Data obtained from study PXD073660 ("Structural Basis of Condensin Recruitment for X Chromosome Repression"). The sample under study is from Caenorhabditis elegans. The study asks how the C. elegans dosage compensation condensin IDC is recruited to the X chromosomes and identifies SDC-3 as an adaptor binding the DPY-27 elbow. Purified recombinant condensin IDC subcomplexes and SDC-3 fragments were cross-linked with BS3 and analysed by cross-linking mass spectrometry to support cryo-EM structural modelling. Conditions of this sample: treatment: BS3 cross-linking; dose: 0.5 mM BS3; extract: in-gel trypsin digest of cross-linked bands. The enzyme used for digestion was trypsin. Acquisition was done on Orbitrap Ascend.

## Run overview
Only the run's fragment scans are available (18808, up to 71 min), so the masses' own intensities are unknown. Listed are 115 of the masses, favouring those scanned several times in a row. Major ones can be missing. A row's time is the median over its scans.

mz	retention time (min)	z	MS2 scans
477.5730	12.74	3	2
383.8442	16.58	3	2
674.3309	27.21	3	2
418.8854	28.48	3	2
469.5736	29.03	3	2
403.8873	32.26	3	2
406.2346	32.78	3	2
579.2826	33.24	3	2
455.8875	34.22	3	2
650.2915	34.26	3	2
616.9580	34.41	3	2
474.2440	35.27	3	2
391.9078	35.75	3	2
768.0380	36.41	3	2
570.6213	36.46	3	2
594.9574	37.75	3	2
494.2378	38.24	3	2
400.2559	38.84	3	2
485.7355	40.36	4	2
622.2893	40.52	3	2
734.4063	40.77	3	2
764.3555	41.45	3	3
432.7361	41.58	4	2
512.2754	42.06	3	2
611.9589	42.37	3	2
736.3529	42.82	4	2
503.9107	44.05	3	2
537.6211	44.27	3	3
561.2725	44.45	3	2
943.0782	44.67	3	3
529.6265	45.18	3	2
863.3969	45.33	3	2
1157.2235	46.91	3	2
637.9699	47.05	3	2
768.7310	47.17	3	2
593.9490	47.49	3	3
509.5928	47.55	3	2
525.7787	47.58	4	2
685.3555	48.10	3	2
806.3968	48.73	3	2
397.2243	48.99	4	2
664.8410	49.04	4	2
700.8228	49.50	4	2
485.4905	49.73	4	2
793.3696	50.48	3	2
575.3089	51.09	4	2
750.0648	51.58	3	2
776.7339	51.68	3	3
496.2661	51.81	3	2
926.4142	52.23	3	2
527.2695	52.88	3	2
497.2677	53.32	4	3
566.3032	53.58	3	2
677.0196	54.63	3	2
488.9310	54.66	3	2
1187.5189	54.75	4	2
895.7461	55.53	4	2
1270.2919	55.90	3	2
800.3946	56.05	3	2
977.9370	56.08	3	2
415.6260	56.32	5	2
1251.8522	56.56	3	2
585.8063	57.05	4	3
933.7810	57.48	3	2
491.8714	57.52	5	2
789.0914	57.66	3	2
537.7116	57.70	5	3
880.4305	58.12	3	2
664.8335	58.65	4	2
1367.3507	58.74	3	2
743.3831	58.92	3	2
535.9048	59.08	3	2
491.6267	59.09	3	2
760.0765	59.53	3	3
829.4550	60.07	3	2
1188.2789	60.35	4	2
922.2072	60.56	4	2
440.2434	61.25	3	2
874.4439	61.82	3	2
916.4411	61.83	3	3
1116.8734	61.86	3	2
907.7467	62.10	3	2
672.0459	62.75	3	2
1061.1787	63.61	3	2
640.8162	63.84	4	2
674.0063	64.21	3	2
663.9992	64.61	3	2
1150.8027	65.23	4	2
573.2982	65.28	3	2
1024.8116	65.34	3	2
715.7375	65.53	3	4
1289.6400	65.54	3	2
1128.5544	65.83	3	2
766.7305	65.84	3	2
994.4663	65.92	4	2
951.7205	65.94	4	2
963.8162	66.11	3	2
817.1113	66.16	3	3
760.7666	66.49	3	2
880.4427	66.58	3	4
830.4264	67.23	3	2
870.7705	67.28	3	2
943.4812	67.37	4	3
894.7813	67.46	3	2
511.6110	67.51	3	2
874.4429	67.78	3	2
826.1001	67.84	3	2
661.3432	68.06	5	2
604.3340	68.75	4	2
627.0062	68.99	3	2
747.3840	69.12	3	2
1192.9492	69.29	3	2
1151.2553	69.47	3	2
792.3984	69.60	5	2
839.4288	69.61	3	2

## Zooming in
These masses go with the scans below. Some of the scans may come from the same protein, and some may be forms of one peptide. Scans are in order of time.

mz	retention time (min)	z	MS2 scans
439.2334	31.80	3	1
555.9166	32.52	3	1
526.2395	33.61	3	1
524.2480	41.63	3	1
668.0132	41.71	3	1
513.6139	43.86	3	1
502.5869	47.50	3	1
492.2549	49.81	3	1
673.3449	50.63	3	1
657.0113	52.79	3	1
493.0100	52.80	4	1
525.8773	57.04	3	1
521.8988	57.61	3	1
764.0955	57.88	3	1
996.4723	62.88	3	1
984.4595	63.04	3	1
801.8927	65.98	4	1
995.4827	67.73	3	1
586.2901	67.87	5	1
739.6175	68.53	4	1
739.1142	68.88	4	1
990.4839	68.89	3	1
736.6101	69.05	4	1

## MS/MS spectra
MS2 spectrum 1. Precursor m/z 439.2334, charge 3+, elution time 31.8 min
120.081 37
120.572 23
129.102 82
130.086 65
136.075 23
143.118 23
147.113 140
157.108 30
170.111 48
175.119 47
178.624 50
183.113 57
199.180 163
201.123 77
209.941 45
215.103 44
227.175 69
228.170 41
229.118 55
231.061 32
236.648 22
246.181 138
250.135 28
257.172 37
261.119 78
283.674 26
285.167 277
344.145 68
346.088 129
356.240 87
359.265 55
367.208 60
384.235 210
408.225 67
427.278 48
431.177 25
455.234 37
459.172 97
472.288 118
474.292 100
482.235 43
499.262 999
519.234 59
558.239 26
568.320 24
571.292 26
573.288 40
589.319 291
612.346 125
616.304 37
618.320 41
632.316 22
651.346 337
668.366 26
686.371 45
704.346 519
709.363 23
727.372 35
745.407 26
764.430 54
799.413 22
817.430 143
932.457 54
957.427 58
Candidate: RQVDLDDDIVK [confident, 99%]
From: Condensin complex subunit 1 (dpy-28, Q9U2M1)
Ions assigned: {"147.113": "y1+", "246.181": "y2+", "359.265": "y3+", "474.292": "y4+", "589.319": "y5+", "704.346": "y6+", "817.430": "y7+", "932.457": "y8+", "285.167": "b2+", "384.235": "b3+", "499.262": "b4+", "250.135": "b4++", "612.346": "b5+", "727.372": "b6+", "957.427": "b8+", "129.102": "y1-H2O+", "130.086": "y1-NH3+", "228.170": "y2-H2O+", "799.413": "y7-H2O+", "571.292": "y10-H2O++", "367.208": "b3-NH3+", "482.235": "b4-NH3+", "709.363": "b6-H2O+", "257.172": "a2+", "356.240": "a3+", "201.123": "internal-DL-CO", "215.103": "internal-VD", "229.118": "internal-DL", "231.061": "internal-DD", "344.145": "internal-DLD", "346.088": "internal-DDD", "459.172": "internal-DLDD"}

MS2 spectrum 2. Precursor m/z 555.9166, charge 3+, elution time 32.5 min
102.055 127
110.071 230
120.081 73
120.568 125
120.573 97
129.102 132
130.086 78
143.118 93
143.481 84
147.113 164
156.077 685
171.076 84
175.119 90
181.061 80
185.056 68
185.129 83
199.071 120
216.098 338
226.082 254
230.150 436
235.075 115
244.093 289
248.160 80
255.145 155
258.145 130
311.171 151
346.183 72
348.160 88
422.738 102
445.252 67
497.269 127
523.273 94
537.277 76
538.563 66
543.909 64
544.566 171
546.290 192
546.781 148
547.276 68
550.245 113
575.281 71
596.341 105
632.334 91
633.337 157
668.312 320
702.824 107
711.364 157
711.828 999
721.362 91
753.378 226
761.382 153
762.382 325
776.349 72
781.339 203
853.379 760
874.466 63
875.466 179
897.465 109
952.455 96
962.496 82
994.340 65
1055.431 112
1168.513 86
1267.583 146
Candidate: NESGEDHSVDVELVH [confident, 99%]
From: Condensin complex subunit 1 (dpy-28, Q9U2M1)
Ions assigned: {"156.077": "y1+", "255.145": "y2+", "497.269": "y4+", "596.341": "y5+", "711.364": "y6+", "897.465": "y8+", "575.281": "y10++", "668.312": "y12++", "711.828": "y13++", "776.349": "y14++", "244.093": "b2+", "702.824": "y13-H2O++", "226.082": "b2-H2O+", "216.098": "a2+", "550.245": "precursor-NH3+++", "102.055": "imm. E", "110.071": "imm. H"}

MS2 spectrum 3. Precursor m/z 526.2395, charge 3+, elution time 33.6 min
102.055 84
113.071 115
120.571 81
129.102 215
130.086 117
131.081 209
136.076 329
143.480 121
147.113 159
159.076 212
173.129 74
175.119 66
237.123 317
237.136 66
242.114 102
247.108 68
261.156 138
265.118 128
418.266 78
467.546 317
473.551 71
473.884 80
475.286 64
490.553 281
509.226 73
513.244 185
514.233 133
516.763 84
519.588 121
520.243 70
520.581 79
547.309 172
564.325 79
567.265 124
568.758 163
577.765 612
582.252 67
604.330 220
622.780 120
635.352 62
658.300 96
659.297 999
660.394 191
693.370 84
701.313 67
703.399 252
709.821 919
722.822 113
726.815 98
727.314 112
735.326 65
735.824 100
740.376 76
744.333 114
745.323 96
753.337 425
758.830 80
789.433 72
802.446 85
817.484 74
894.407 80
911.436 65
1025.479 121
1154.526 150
Candidate: ASTYENW[Dioxidation]ENRFK [fairly confident, 90%]
From: Condensin complex subunit 1 (dpy-28, Q9U2M1)
Ions assigned: {"147.113": "y1+", "564.325": "y4+", "693.370": "y5+", "911.436": "y6+", "1025.479": "y7+", "513.244": "y7++", "1154.526": "y8+", "577.765": "y8++", "659.297": "y9++", "709.821": "y10++", "473.551": "y10+++", "753.337": "y11++", "159.076": "b2+", "129.102": "y1-H2O+", "130.086": "y1-NH3+", "894.407": "y6-NH3+", "568.758": "y8-H2O++", "701.313": "y10-NH3++", "744.333": "y11-H2O++", "242.114": "b3-H2O+", "131.081": "a2+", "237.123": "internal-TY-CO", "247.108": "internal-TY-H2O", "265.118": "internal-TY", "102.055": "imm. E", "136.076": "imm. Y", "473.884": "y10+++ isotope"}

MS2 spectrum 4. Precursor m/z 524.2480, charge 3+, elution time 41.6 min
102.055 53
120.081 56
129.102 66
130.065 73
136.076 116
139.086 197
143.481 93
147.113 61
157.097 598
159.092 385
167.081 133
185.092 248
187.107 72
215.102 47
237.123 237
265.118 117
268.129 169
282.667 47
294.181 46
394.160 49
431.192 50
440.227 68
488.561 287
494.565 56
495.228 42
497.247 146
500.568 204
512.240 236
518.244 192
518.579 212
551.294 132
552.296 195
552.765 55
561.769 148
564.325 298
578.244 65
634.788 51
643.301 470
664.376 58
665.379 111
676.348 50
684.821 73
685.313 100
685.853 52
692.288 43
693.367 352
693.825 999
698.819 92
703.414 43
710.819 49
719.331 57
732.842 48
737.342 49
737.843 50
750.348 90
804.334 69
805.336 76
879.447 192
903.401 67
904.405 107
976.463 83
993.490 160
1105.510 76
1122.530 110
Against scan 3, the neutral mass is about 5.97 Da lighter. Shared peaks include that scan's y1+, y4+ and y5+.
Candidate: [Delta:H(2)C(2)]-ASTYENWENRFK [fairly confident, 85%]
From: Condensin complex subunit 1 (dpy-28, Q9U2M1)
Ions assigned: {"147.113": "y1+", "294.181": "y2+", "564.325": "y4+", "282.667": "y4++", "693.367": "y5+", "879.447": "y6+", "440.227": "y6++", "993.490": "y7+", "497.247": "y7++", "1122.530": "y8+", "561.769": "y8++", "643.301": "y9++", "693.825": "y10++", "737.342": "y11++", "185.092": "b2+", "578.244": "b5+", "692.288": "b6+", "129.102": "y1-H2O+", "976.463": "y7-NH3+", "1105.510": "y8-NH3+", "552.765": "y8-H2O++", "634.788": "y9-NH3++", "684.821": "y10-H2O++", "685.313": "y10-NH3++", "167.081": "b2-H2O+", "268.129": "b3-H2O+", "431.192": "b4-H2O+", "157.097": "a2+", "518.244": "precursor-H2O+++", "237.123": "internal-TY-CO", "265.118": "internal-TY", "394.160": "internal-TYE", "102.055": "imm. E", "120.081": "imm. F", "136.076": "imm. Y", "159.092": "imm. W", "518.579": "precursor-H2O+++ isotope", "737.843": "y11++ isotope"}

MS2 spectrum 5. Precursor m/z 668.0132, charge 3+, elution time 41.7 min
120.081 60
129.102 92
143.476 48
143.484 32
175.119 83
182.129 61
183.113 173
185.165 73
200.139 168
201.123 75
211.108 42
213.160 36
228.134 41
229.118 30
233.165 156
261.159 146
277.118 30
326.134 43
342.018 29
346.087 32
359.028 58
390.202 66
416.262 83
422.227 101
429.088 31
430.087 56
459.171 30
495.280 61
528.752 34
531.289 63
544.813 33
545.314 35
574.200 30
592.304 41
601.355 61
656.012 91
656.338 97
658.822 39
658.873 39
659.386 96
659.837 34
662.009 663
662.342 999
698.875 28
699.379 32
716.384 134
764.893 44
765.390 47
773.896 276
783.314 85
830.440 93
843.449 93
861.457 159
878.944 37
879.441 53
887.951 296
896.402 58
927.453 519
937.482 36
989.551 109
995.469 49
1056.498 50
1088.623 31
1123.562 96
Candidate: QVDLDDDIVKW[Oxidation]KDIQR [fairly confident, 90%]
From: Condensin complex subunit 1 (dpy-28, Q9U2M1)
Ions assigned: {"175.119": "y1+", "416.262": "y3+", "531.289": "y4+", "659.386": "y5+", "861.457": "y6+", "989.551": "y7+", "495.280": "y7++", "1088.623": "y8+", "544.813": "y8++", "601.355": "y9++", "658.873": "y10++", "716.384": "y11++", "773.896": "y12++", "830.440": "y13++", "887.951": "y14++", "592.304": "y14+++", "937.482": "y15++", "228.134": "b2+", "843.449": "y6-H2O+", "422.227": "y6-H2O++", "764.893": "y12-H2O++", "765.390": "y12-NH3++", "878.944": "y14-H2O++", "879.441": "y14-NH3++", "211.108": "b2-NH3+", "326.134": "b3-NH3+", "783.314": "b7-H2O+", "896.402": "b8-H2O+", "995.469": "b9-H2O+", "1123.562": "b10-H2O+", "200.139": "a2+", "662.009": "precursor-H2O+++", "662.342": "precursor-NH3+++", "185.165": "internal-IV-CO", "201.123": "internal-DL-CO", "213.160": "internal-IV", "229.118": "internal-DL", "346.087": "internal-DDD", "459.171": "internal-DLDD", "545.314": "y8++ isotope"}

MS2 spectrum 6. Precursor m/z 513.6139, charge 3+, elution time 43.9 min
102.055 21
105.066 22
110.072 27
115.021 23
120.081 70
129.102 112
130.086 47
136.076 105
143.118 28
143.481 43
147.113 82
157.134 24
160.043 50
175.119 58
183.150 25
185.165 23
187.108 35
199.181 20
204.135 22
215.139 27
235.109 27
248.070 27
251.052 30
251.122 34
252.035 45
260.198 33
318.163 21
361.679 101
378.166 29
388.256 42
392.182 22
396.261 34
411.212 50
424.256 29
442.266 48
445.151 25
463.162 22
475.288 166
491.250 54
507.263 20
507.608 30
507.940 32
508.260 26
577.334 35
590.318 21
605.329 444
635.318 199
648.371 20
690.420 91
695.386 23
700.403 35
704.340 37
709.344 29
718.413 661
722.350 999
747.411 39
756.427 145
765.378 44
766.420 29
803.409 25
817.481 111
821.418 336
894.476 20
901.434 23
Candidate: KVVDYLVSC[Carbamidomethyl]SGALK [confident, 99%]
From: Condensin complex subunit 1 (dpy-28, Q9U2M1)
Ions assigned: {"147.113": "y1+", "260.198": "y2+", "388.256": "y4+", "475.288": "y5+", "635.318": "y6+", "318.163": "y6++", "722.350": "y7+", "361.679": "y7++", "821.418": "y8+", "411.212": "y8++", "442.266": "b4+", "605.329": "b5+", "718.413": "b6+", "817.481": "b7+", "129.102": "y1-H2O+", "130.086": "y1-NH3+", "704.340": "y7-H2O+", "803.409": "y8-H2O+", "424.256": "b4-H2O+", "700.403": "b6-H2O+", "577.334": "a5+", "690.420": "a6+", "507.608": "precursor-H2O+++", "507.940": "precursor-NH3+++", "187.108": "internal-VS", "248.070": "internal-SC[Carbamidomethyl]", "378.166": "internal-VDY", "392.182": "internal-DYL", "491.250": "internal-VDYL", "136.076": "imm. Y"}

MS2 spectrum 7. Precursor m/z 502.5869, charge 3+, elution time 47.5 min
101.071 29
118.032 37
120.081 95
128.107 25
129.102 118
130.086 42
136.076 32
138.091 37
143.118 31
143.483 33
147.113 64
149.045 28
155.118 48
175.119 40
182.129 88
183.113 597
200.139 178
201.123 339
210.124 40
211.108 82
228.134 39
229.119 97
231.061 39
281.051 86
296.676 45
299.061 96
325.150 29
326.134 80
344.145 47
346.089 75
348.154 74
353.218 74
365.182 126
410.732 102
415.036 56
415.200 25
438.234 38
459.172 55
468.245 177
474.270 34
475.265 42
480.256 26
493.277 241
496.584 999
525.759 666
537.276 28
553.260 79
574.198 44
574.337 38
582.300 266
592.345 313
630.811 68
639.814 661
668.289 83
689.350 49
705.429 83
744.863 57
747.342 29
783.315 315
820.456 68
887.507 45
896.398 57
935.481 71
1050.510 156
Relative to scan 5, the neutral mass is about 496.28 Da lighter. The peaks in common include scan 5's b2+. Shifted by that mass, divided by the ion's charge: that scan's y6+ to 365.182 (y2+ here), y7+ to 493.277 (y3+ here), y8+ to 592.345 (y4+ here), y8++ to 296.676 (y4++ here), y9++ to 353.218 (y5++ here).
Candidate: QVDLDDDIVKW[Dioxidation]K [fairly confident, 90%]
From: Condensin complex subunit 1 (dpy-28, Q9U2M1)
Ions assigned: {"147.113": "y1+", "365.182": "y2+", "493.277": "y3+", "592.345": "y4+", "296.676": "y4++", "705.429": "y5+", "353.218": "y5++", "820.456": "y6+", "410.732": "y6++", "935.481": "y7+", "468.245": "y7++", "1050.510": "y8+", "525.759": "y8++", "582.300": "y9++", "639.814": "y10++", "689.350": "y11++", "228.134": "b2+", "129.102": "y1-H2O+", "130.086": "y1-NH3+", "348.154": "y2-NH3+", "475.265": "y3-H2O+", "574.337": "y4-H2O+", "630.811": "y10-H2O++", "210.124": "b2-H2O+", "211.108": "b2-NH3+", "325.150": "b3-H2O+", "326.134": "b3-NH3+", "438.234": "b4-H2O+", "553.260": "b5-H2O+", "668.289": "b6-H2O+", "783.315": "b7-H2O+", "896.398": "b8-H2O+", "101.071": "a1+", "200.139": "a2+", "496.584": "precursor-H2O+++", "201.123": "internal-DL-CO", "229.119": "internal-DL", "231.061": "internal-DD", "344.145": "internal-DLD", "346.089": "internal-DDD", "459.172": "internal-DLDD"}

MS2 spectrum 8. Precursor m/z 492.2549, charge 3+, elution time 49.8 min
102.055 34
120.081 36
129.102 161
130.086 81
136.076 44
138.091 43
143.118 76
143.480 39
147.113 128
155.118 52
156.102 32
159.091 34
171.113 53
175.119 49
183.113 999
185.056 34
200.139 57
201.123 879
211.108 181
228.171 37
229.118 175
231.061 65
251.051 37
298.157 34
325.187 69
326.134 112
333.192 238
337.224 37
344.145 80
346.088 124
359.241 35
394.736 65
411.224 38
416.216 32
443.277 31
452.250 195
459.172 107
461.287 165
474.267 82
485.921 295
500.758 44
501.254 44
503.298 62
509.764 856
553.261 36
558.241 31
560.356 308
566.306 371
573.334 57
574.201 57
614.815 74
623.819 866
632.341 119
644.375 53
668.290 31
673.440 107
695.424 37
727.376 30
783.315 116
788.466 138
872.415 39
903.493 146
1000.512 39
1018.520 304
Candidate: Q[Deamidated]VDLDDDIVKWK [fairly confident, 90%]; QVDLDDDIVKWK as its M+1 isotope [doubtful, 10%]
From: Condensin complex subunit 1 (dpy-28, Q9U2M1)
Ions assigned (best match): {"147.113": "y1+", "333.192": "y2+", "461.287": "y3+", "560.356": "y4+", "673.440": "y5+", "337.224": "y5++", "788.466": "y6+", "394.736": "y6++", "903.493": "y7+", "452.250": "y7++", "1018.520": "y8+", "509.764": "y8++", "566.306": "y9++", "623.819": "y10++", "416.216": "y10+++", "229.118": "b2+", "344.145": "b3+", "129.102": "y1-H2O+", "130.086": "y1-NH3+", "443.277": "y3-H2O+", "1000.512": "y8-H2O+", "500.758": "y8-H2O++", "501.254": "y8-NH3++", "614.815": "y10-H2O++", "211.108": "b2-H2O+", "326.134": "b3-H2O+", "102.055": "a1+", "201.123": "a2+", "228.171": "internal-VK", "231.061": "internal-DD", "346.088": "internal-DDD", "459.172": "internal-DLDD", "159.091": "imm. W"}

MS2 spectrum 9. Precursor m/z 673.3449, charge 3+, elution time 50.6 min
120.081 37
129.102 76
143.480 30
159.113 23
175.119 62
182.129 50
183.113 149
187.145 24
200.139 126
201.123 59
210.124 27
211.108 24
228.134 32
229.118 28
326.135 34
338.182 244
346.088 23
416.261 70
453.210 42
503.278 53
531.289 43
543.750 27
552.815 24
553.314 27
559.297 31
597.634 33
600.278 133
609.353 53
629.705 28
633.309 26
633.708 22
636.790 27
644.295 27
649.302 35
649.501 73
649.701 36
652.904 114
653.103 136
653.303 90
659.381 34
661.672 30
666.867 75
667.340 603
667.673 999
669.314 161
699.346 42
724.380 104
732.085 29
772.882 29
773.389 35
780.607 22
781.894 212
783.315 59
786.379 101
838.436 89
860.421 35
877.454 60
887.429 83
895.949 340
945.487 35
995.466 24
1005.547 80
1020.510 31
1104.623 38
Compared with scan 7, this peptide measures about 512.27 Da heavier. Shared peaks include that scan's b2+. Moved by the same mass, divided by the ion's charge: scan 7's y1+ to 659.381 (y5+ here), y2+ to 877.454 (y6+ here), y3+ to 1005.547 (y7+ here), y4+ to 1104.623 (y8+ here), y4++ to 552.815 (y8++ here).
Candidate: QVDLDDDIVKW[Dioxidation]KDIQR [fairly confident, 90%]
From: Condensin complex subunit 1 (dpy-28, Q9U2M1)
Ions assigned: {"175.119": "y1+", "416.261": "y3+", "531.289": "y4+", "659.381": "y5+", "877.454": "y6+", "1005.547": "y7+", "503.278": "y7++", "1104.623": "y8+", "552.815": "y8++", "609.353": "y9++", "666.867": "y10++", "724.380": "y11++", "781.894": "y12++", "838.436": "y13++", "559.297": "y13+++", "895.949": "y14++", "597.634": "y14+++", "945.487": "y15++", "228.134": "b2+", "860.421": "y6-NH3+", "772.882": "y12-H2O++", "887.429": "y14-NH3++", "210.124": "b2-H2O+", "211.108": "b2-NH3+", "326.135": "b3-NH3+", "783.315": "b7-H2O+", "995.466": "b9-H2O+", "200.139": "a2+", "667.340": "precursor-H2O+++", "667.673": "precursor-NH3+++", "201.123": "internal-DL-CO", "229.118": "internal-DL", "346.088": "internal-DDD", "553.314": "y8++ isotope", "773.389": "y12-H2O++ isotope"}

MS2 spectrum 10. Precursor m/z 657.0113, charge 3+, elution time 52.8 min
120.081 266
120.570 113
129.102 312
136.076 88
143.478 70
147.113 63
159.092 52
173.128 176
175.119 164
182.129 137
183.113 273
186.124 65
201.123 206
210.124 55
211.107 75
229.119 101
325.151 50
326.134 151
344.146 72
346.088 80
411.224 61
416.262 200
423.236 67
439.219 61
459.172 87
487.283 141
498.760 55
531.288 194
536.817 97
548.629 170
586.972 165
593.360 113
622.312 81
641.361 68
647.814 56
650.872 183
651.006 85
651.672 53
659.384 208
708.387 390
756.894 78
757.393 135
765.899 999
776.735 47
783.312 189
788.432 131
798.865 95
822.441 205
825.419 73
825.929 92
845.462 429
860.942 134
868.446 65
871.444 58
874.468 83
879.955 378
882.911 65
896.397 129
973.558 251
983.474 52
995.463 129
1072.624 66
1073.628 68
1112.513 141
Compared with scan 5, this peptide measures about 33.01 Da lighter. The peaks in common include that scan's y1+, y3+, y4+ and y5+.
Candidate: [Gln->pyro-Glu]-QVDLDDDIVKWKDIQR [fairly confident, 90%]
From: Condensin complex subunit 1 (dpy-28, Q9U2M1)
Ions assigned: {"175.119": "y1+", "416.262": "y3+", "531.288": "y4+", "659.384": "y5+", "845.462": "y6+", "423.236": "y6++", "973.558": "y7+", "487.283": "y7++", "1072.624": "y8+", "536.817": "y8++", "593.360": "y9++", "650.872": "y10++", "708.387": "y11++", "765.899": "y12++", "822.441": "y13++", "548.629": "y13+++", "879.955": "y14++", "586.972": "y14+++", "211.107": "b2+", "326.134": "b3+", "439.219": "b4+", "756.894": "y12-H2O++", "757.393": "y12-NH3++", "871.444": "y14-NH3++", "183.113": "a2+", "411.224": "a4+", "651.006": "precursor-H2O+++", "201.123": "internal-DL-CO", "229.119": "internal-DL", "344.146": "internal-DLD", "346.088": "internal-DDD", "459.172": "internal-DLDD", "159.092": "imm. W", "1073.628": "y8+ isotope"}

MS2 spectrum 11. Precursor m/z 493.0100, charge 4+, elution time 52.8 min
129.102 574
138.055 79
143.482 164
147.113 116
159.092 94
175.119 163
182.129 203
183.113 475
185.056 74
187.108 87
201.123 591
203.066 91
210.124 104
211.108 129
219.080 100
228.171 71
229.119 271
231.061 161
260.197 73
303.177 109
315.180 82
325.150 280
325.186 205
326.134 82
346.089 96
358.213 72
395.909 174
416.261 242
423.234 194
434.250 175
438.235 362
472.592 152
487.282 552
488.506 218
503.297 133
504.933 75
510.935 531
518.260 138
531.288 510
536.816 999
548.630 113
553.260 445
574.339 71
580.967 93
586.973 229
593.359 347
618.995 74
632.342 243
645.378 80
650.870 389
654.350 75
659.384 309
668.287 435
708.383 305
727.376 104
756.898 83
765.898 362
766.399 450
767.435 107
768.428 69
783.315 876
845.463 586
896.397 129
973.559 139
Same neutral mass as scan 10, in a different charge state and at about the same time. Shared peaks include scan 10's y7++, y8++, y9++, y10++, y11++, y12++, y13+++ and y14+++.
Candidate: [Gln->pyro-Glu]-QVDLDDDIVKWKDIQR [fairly confident, 90%]
From: Condensin complex subunit 1 (dpy-28, Q9U2M1)
Ions assigned: {"175.119": "y1+", "303.177": "y2+", "416.261": "y3+", "531.288": "y4+", "659.384": "y5+", "845.463": "y6+", "423.234": "y6++", "973.559": "y7+", "487.282": "y7++", "325.186": "y7+++", "536.816": "y8++", "358.213": "y8+++", "593.359": "y9++", "395.909": "y9+++", "650.870": "y10++", "434.250": "y10+++", "708.383": "y11++", "472.592": "y11+++", "765.898": "y12++", "510.935": "y12+++", "548.630": "y13+++", "586.973": "y14+++", "211.108": "b2+", "326.134": "b3+", "756.898": "y12-H2O++", "183.113": "a2+", "488.506": "precursor-H2O++++", "201.123": "internal-DL-CO", "203.066": "internal-DD-CO", "228.171": "internal-VK", "229.119": "internal-DL", "231.061": "internal-DD", "315.180": "internal-KW", "346.089": "internal-DDD", "159.092": "imm. W", "766.399": "y12++ isotope"}

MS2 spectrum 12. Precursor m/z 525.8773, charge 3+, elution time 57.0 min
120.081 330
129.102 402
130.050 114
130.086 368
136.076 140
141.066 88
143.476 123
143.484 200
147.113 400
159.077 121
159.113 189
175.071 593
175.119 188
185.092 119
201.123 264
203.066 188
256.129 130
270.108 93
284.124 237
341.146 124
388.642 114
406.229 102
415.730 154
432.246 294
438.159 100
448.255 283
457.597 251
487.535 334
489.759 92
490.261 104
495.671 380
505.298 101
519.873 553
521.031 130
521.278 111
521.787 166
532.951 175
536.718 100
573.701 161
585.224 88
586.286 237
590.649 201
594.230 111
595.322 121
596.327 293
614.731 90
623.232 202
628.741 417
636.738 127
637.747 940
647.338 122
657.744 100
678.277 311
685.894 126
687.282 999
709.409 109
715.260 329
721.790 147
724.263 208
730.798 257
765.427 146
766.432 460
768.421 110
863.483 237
Candidate: DSVSDYVADYFEK plus a calcium ion in place of two protons (+37.947 Da), site not determined [fairly confident, 90%]
From: Condensin complex subunit 1 (dpy-28, Q9U2M1)
Ions assigned: {"147.113": "y1+", "586.286": "y4+", "594.230": "y9++", "637.747": "y10++", "687.282": "y11++", "730.798": "y12++", "487.535": "y12+++", "203.066": "b2+", "129.102": "y1-H2O+", "130.086": "y1-NH3+", "585.224": "y9-H2O++", "628.741": "y10-H2O++", "678.277": "y11-H2O++", "721.790": "y12-H2O++", "284.124": "b3-H2O+", "175.071": "a2+", "519.873": "precursor-H2O+++", "120.081": "imm. F", "136.076": "imm. Y"}

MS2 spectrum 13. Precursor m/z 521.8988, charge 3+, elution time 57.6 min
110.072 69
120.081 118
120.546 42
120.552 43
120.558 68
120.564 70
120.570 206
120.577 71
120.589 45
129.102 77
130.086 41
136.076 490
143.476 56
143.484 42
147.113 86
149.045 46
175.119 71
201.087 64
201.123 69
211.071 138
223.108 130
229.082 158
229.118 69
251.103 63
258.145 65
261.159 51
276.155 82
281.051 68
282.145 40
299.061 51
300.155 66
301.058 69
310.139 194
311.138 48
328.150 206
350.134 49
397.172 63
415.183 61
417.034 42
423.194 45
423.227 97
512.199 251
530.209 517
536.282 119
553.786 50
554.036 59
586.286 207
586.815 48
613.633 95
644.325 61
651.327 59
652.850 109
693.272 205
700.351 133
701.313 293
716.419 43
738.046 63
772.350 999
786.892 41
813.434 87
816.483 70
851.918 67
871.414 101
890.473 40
Candidate: [Delta:H(2)C(2)]-DSVSDYVADYFEK [fairly confident, 90%]
From: Condensin complex subunit 1 (dpy-28, Q9U2M1)
Ions assigned: {"147.113": "y1+", "276.155": "y2+", "423.227": "y3+", "586.286": "y4+", "701.313": "y5+", "772.350": "y6+", "871.414": "y7+", "229.082": "b2+", "328.150": "b3+", "415.183": "b4+", "530.209": "b5+", "693.272": "b6+", "129.102": "y1-H2O+", "130.086": "y1-NH3+", "258.145": "y2-H2O+", "211.071": "b2-H2O+", "310.139": "b3-H2O+", "397.172": "b4-H2O+", "512.199": "b5-H2O+", "201.087": "a2+", "300.155": "a3+", "311.138": "internal-YF", "350.134": "internal-ADY", "120.081": "imm. F", "136.076": "imm. Y"}

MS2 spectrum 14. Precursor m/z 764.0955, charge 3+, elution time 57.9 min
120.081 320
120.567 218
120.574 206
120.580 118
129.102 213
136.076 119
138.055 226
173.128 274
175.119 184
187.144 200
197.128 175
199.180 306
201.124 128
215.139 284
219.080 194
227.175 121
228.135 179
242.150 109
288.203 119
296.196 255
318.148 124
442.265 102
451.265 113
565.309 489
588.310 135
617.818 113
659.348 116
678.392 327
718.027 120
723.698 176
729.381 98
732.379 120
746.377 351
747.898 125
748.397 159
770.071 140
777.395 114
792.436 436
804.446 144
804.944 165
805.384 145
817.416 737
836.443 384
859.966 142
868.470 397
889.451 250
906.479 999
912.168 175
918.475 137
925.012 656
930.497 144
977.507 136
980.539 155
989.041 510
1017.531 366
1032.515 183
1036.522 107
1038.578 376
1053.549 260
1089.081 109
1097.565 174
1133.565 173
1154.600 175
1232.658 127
Candidate: LTVQLQLYVSKSIASANQQAK [confident, 99%]
From: Condensin complex subunit 1 (dpy-28, Q9U2M1)
Ions assigned: {"588.310": "y5+", "659.348": "y6+", "746.377": "y7+", "817.416": "y8+", "930.497": "y9+", "1017.531": "y10+", "1232.658": "y12+", "747.898": "y14++", "804.446": "y15++", "868.470": "y16++", "925.012": "y17++", "989.041": "y18++", "1038.578": "y19++", "215.139": "b2+", "442.265": "b4+", "129.102": "y1-H2O+", "201.124": "y2-NH3+", "197.128": "b2-H2O+", "296.196": "b3-H2O+", "187.144": "a2+", "136.076": "imm. Y", "748.397": "y14++ isotope", "804.944": "y15++ isotope"}

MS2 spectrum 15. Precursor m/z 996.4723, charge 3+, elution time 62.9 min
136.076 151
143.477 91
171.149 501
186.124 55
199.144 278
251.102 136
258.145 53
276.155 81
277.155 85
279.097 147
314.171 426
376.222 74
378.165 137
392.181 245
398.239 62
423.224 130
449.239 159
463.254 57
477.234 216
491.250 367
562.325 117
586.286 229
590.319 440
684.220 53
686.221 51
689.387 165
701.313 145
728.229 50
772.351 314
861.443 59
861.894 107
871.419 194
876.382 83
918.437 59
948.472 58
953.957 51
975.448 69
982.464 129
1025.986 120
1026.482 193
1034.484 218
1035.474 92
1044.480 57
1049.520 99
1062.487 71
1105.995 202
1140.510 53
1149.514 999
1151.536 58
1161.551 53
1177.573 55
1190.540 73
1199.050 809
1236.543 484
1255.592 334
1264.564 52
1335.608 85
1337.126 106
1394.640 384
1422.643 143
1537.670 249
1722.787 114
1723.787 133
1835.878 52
Candidate: VVDYLVSC[Carbamidomethyl]SGALK[Carboxymethyl]DSVSDYVADYFEK [tentative, 40%]
From: Condensin complex subunit 1 (dpy-28, Q9U2M1), if the peptide is right
Ions assigned: {"276.155": "y2+", "423.224": "y3+", "586.286": "y4+", "701.313": "y5+", "772.351": "y6+", "871.419": "y7+", "1034.484": "y8+", "1149.514": "y9+", "1236.543": "y10+", "1335.608": "y11+", "1422.643": "y12+", "1537.670": "y13+", "1026.482": "y18++", "199.144": "b2+", "314.171": "b3+", "477.234": "b4+", "590.319": "b5+", "689.387": "b6+", "1151.536": "b11+", "258.145": "y2-H2O+", "378.165": "y6-NH3++", "1190.540": "y21-H2O++", "918.437": "b8-H2O+", "1062.487": "b10-H2O+", "171.149": "a2+", "449.239": "a4+", "562.325": "a5+", "251.102": "internal-DY-CO", "277.155": "internal-YL", "279.097": "internal-DY", "376.222": "internal-YLV", "392.181": "internal-DYL", "463.254": "internal-YLVS", "491.250": "internal-VDYL", "136.076": "imm. Y"}

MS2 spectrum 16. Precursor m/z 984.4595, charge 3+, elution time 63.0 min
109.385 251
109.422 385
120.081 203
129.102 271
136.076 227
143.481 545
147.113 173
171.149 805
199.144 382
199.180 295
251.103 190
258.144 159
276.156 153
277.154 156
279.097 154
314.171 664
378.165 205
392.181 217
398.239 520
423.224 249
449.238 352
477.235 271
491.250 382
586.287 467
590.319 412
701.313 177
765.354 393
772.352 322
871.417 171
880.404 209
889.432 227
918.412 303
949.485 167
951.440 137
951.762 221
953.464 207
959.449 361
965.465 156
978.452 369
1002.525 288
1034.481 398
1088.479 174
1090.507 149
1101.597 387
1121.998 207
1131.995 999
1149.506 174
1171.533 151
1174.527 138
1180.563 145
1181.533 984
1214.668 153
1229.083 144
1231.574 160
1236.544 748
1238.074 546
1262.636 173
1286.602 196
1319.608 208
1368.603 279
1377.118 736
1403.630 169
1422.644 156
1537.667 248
Candidate: not identified

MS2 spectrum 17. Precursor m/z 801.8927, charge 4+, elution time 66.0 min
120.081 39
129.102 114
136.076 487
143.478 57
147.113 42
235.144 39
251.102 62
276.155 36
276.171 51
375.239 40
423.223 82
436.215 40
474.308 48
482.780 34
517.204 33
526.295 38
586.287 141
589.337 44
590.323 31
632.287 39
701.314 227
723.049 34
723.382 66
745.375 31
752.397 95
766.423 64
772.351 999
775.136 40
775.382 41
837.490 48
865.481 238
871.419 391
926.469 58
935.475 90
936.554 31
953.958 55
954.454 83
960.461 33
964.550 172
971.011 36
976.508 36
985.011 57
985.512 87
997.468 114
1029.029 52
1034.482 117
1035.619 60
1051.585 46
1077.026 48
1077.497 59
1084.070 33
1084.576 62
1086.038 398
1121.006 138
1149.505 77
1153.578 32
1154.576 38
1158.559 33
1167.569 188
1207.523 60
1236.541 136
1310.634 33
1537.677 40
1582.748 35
Relative to scan 13, the neutral mass is about 1640.87 Da heavier. Recurring here: that scan's y1+, y2+, y3+, y4+, y5+, y6+ and y7+.
Candidate: FKVVDYLVSC[Carbamidomethyl]SGALKDSVSDYVADYFEK [confident, 99%]
From: Condensin complex subunit 1 (dpy-28, Q9U2M1)
Ions assigned: {"147.113": "y1+", "276.155": "y2+", "423.223": "y3+", "586.287": "y4+", "701.314": "y5+", "772.351": "y6+", "871.419": "y7+", "436.215": "y7++", "1034.482": "y8+", "1149.505": "y9+", "1236.541": "y10+", "1537.677": "y13+", "953.958": "y17++", "997.468": "y18++", "1077.497": "y19++", "1121.006": "y20++", "276.171": "b2+", "375.239": "b3+", "474.308": "b4+", "589.337": "b5+", "752.397": "b6+", "865.481": "b7+", "964.550": "b8+", "482.780": "b8++", "1051.585": "b9+", "526.295": "b9++", "935.475": "b17++", "985.011": "b18++", "1086.038": "b20++", "1167.569": "b21++", "129.102": "y1-H2O+", "926.469": "b17-H2O++", "1077.026": "b20-H2O++", "1158.559": "b21-H2O++", "837.490": "a7+", "936.554": "a8+", "120.081": "imm. F", "136.076": "imm. Y", "954.454": "y17++ isotope", "985.512": "b18++ isotope"}

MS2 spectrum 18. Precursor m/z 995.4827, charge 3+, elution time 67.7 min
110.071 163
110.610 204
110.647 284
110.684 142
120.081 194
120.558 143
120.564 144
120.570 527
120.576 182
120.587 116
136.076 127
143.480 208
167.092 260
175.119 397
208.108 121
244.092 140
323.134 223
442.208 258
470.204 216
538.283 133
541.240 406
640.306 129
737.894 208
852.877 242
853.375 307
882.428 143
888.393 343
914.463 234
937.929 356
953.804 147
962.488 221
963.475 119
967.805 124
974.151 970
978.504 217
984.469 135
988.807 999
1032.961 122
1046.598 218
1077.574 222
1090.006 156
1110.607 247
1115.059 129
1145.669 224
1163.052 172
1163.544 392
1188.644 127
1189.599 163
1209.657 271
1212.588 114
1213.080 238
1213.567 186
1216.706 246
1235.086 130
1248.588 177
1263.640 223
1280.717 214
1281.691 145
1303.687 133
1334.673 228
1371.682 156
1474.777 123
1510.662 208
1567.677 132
Candidate: NESGEDHSVDVELVH[Carbamidomethyl]AVSM[Oxidation]FVILTQR [tentative, 40%]
From: Condensin complex subunit 1 (dpy-28, Q9U2M1), if the peptide is right
Ions assigned: {"175.119": "y1+", "1209.657": "y10+", "1474.777": "y12+", "737.894": "y12++", "244.092": "b2+", "1510.662": "b14+", "852.877": "b15++", "888.393": "b16++", "937.929": "b17++", "1046.598": "y9-CH4SO+", "1145.669": "y10-CH4SO+", "1216.706": "y11-CH4SO+", "974.151": "precursor-CH4SO+++", "110.071": "imm. H", "120.081": "imm. F", "853.375": "b15++ isotope"}

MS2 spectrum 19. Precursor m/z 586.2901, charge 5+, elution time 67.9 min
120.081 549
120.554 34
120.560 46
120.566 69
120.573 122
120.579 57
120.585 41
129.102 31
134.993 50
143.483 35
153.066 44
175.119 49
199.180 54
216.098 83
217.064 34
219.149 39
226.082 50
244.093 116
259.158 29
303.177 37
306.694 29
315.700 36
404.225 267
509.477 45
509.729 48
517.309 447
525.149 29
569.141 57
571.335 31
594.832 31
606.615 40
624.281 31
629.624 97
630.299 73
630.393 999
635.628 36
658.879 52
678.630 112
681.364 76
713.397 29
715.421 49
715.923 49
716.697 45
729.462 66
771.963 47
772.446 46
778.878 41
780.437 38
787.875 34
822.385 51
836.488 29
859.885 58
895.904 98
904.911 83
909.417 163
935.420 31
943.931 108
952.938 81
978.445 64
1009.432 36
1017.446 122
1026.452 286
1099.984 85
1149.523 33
Candidate: NESGEDHSVDVELVHAVSM[Oxidation]FVILTQR [fairly confident, 90%]
From: Condensin complex subunit 1 (dpy-28, Q9U2M1)
Ions assigned: {"175.119": "y1+", "303.177": "y2+", "404.225": "y3+", "517.309": "y4+", "259.158": "y4++", "630.393": "y5+", "315.700": "y5++", "729.462": "y6+", "244.093": "b2+", "859.885": "b16++", "909.417": "b17++", "606.615": "b17+++", "952.938": "b18++", "635.628": "b18+++", "1026.452": "b19++", "1099.984": "b20++", "1149.523": "b21++", "306.694": "y5-H2O++", "226.082": "b2-H2O+", "943.931": "b18-H2O++", "1017.446": "b19-H2O++", "216.098": "a2+", "120.081": "imm. F"}

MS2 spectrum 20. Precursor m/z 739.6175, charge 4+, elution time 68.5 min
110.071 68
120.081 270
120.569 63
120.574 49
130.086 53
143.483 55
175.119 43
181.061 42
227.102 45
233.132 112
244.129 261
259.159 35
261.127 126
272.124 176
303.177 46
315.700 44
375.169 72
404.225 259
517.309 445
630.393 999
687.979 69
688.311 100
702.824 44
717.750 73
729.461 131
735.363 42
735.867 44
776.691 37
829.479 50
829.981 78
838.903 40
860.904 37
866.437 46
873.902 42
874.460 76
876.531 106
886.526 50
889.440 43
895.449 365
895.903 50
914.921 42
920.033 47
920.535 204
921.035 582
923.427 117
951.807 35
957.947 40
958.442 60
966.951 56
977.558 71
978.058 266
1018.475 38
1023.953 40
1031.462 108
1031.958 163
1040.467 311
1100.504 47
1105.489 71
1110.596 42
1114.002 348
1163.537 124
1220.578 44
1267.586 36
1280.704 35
Compared with scan 19, the neutral mass is about 28.03 Da heavier. The peaks in common include that scan's y1+, y2+, y3+, y4+, y4++, y5+, y5++ and y6+. Moved by the same mass, divided by the ion's charge: that scan's b2+ to 272.124, b16++ to 873.902, b17++ to 923.427, b18++ to 966.951, b19++ to 1040.467.
Candidate: [Dimethyl]-NESGEDHSVDVELVHAVSM[Oxidation]FVILTQR [fairly confident, 90%]
From: Condensin complex subunit 1 (dpy-28, Q9U2M1)
Ions assigned: {"175.119": "y1+", "303.177": "y2+", "404.225": "y3+", "517.309": "y4+", "259.159": "y4++", "630.393": "y5+", "315.700": "y5++", "729.461": "y6+", "876.531": "y7+", "1110.596": "y9+", "1280.704": "y11+", "866.437": "y23+++", "895.449": "y24+++", "272.124": "b2+", "873.902": "b16++", "923.427": "b17++", "966.951": "b18++", "1040.467": "b19++", "1114.002": "b20++", "1163.537": "b21++", "914.921": "b17-NH3++", "957.947": "b18-H2O++", "958.442": "b18-NH3++", "1031.462": "b19-H2O++", "1031.958": "b19-NH3++", "1105.489": "b20-NH3++", "244.129": "a2+", "735.363": "precursor-NH3++++", "110.071": "imm. H", "120.081": "imm. F"}

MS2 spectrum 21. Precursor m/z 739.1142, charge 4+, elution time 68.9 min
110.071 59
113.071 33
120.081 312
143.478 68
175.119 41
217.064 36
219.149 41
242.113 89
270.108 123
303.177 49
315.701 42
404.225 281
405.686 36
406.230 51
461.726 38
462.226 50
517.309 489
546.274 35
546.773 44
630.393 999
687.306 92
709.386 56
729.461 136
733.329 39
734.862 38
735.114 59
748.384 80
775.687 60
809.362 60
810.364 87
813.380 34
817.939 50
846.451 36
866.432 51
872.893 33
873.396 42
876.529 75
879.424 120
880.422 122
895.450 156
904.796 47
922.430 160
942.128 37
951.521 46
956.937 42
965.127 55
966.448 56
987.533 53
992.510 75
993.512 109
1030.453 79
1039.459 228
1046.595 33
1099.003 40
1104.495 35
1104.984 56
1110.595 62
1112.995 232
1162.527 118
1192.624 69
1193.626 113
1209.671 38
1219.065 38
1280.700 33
Compared with scan 19, this peptide measures about 26.01 Da heavier. Recurring here: scan 19's y1+, y2+, y3+, y4+, y5+, y5++ and y6+. Shifted by that mass, divided by the ion's charge: scan 19's b2+ to 270.108, b16++ to 872.893, b17++ to 922.430, b19++ to 1039.459, b20++ to 1112.995.
Candidate: [Delta:H(2)C(2)]-NESGEDHSVDVELVHAVSM[Oxidation]FVILTQR [leaning, 80%]
From: Condensin complex subunit 1 (dpy-28, Q9U2M1), if the peptide is right
Ions assigned: {"175.119": "y1+", "303.177": "y2+", "404.225": "y3+", "517.309": "y4+", "630.393": "y5+", "315.701": "y5++", "729.461": "y6+", "876.529": "y7+", "1110.595": "y9+", "1209.671": "y10+", "1280.700": "y11+", "709.386": "y12++", "866.432": "y23+++", "895.450": "y24+++", "270.108": "b2+", "872.893": "b16++", "922.430": "b17++", "1039.459": "b19++", "1112.995": "b20++", "1162.527": "b21++", "1219.065": "b22++", "1046.595": "y9-CH4SO+", "956.937": "b18-H2O++", "1030.453": "b19-H2O++", "113.071": "a1+", "242.113": "a2+", "734.862": "precursor-NH3++++", "110.071": "imm. H", "120.081": "imm. F", "735.114": "precursor-NH3++++ isotope", "873.396": "b16++ isotope"}

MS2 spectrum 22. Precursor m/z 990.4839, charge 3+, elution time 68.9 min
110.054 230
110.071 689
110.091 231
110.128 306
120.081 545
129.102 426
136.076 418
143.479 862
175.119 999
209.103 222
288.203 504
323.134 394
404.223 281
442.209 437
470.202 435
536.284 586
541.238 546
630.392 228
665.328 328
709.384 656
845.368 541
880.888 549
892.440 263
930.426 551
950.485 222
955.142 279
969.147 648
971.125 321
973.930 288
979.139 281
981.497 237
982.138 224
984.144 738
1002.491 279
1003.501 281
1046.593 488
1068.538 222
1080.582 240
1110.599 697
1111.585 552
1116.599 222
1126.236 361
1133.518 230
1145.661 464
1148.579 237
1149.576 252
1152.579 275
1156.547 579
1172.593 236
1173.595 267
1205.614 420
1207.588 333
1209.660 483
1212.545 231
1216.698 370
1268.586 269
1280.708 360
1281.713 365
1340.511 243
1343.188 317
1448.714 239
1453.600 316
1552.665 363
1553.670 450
Candidate: not identified

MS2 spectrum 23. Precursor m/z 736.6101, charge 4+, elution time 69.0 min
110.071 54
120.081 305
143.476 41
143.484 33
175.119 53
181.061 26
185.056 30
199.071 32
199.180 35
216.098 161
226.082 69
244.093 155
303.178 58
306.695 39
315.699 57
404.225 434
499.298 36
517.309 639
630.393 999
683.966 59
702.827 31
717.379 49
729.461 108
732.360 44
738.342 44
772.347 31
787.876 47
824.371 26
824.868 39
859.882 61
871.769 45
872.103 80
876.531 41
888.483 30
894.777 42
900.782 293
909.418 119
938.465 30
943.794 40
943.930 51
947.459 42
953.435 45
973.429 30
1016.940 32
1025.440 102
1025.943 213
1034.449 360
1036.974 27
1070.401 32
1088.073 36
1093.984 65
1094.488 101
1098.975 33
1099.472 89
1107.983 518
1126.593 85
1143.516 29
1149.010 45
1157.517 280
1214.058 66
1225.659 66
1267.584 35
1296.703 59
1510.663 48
Against scan 19, this peptide measures about 16.00 Da heavier. Shared peaks include scan 19's b17++, y1+, y2+, y3+, y4+, y5+, y5++ and y6+. Shifted by that mass, divided by the ion's charge: that scan's b19++ to 1034.449, b20++ to 1107.983, b21++ to 1157.517.
Candidate: NESGEDHSVDVELVHAVSM[Dioxidation]FVILTQR [fairly confident, 90%]
From: Condensin complex subunit 1 (dpy-28, Q9U2M1)
Ions assigned: {"175.119": "y1+", "303.178": "y2+", "404.225": "y3+", "517.309": "y4+", "630.393": "y5+", "315.699": "y5++", "729.461": "y6+", "876.531": "y7+", "1126.593": "y9+", "1225.659": "y10+", "1296.703": "y11+", "717.379": "y12++", "1088.073": "y19++", "871.769": "y23+++", "900.782": "y24+++", "943.794": "y25+++", "244.093": "b2+", "1070.401": "b10+", "1510.663": "b14+", "824.371": "b15++", "859.882": "b16++", "909.418": "b17++", "1034.449": "b19++", "1107.983": "b20++", "1157.517": "b21++", "1214.058": "b22++", "499.298": "y4-H2O+", "306.695": "y5-H2O++", "226.082": "b2-H2O+", "943.930": "b18-H2O++", "1025.440": "b19-H2O++", "1025.943": "b19-NH3++", "1098.975": "b20-H2O++", "1099.472": "b20-NH3++", "1149.010": "b21-NH3++", "216.098": "a2+", "110.071": "imm. H", "120.081": "imm. F", "824.868": "b15++ isotope", "872.103": "y23+++ isotope"}

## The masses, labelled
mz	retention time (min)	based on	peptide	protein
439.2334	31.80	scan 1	RQVDLDDDIVK	dpy-28
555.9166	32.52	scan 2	NESGEDHSVDVELVH	dpy-28
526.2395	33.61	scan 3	ASTYENW[Dioxidation]ENRFK	dpy-28
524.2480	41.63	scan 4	[Delta:H(2)C(2)]-ASTYENWENRFK	dpy-28
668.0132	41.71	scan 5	QVDLDDDIVKW[Oxidation]KDIQR	dpy-28
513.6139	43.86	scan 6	KVVDYLVSC[Carbamidomethyl]SGALK	dpy-28
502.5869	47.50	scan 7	QVDLDDDIVKW[Dioxidation]K	dpy-28
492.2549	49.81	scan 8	Q[Deamidated]VDLDDDIVKWK	dpy-28
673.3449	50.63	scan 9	QVDLDDDIVKW[Dioxidation]KDIQR	dpy-28
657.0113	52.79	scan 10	[Gln->pyro-Glu]-QVDLDDDIVKWKDIQR	dpy-28
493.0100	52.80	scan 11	[Gln->pyro-Glu]-QVDLDDDIVKWKDIQR	dpy-28
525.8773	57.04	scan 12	DSVSDYVADYFEK + a calcium ion in place of two protons (+37.947 Da) (site open)	dpy-28
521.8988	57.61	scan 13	[Delta:H(2)C(2)]-DSVSDYVADYFEK	dpy-28
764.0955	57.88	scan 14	LTVQLQLYVSKSIASANQQAK	dpy-28
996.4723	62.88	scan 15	VVDYLVSC[Carbamidomethyl]SGALK[Carboxymethyl]DSVSDYVADYFEK (only a guess)	dpy-28, if the peptide is right
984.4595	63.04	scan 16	unknown	-
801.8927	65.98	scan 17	FKVVDYLVSC[Carbamidomethyl]SGALKDSVSDYVADYFEK	dpy-28
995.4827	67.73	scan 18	NESGEDHSVDVELVH[Carbamidomethyl]AVSM[Oxidation]FVILTQR (only a guess)	dpy-28, if the peptide is right
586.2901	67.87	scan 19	NESGEDHSVDVELVHAVSM[Oxidation]FVILTQR	dpy-28
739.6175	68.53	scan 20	[Dimethyl]-NESGEDHSVDVELVHAVSM[Oxidation]FVILTQR	dpy-28
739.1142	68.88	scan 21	[Delta:H(2)C(2)]-NESGEDHSVDVELVHAVSM[Oxidation]FVILTQR (uncertain)	dpy-28, if the peptide is right
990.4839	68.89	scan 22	unknown	-
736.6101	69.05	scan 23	NESGEDHSVDVELVHAVSM[Dioxidation]FVILTQR	dpy-28

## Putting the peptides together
- Scans 1, 2, 3, 4, 5, 6, 7, 8, 9, 10, 11, 12, 13, 14, 17, 19, 20 and 23: 10 peptides of Condensin complex subunit 1 (dpy-28, Q9U2M1). These scans cover residues 97-181 and 189-205 of its 1499 residues. Scans 15, 18 and 21 may belong here too.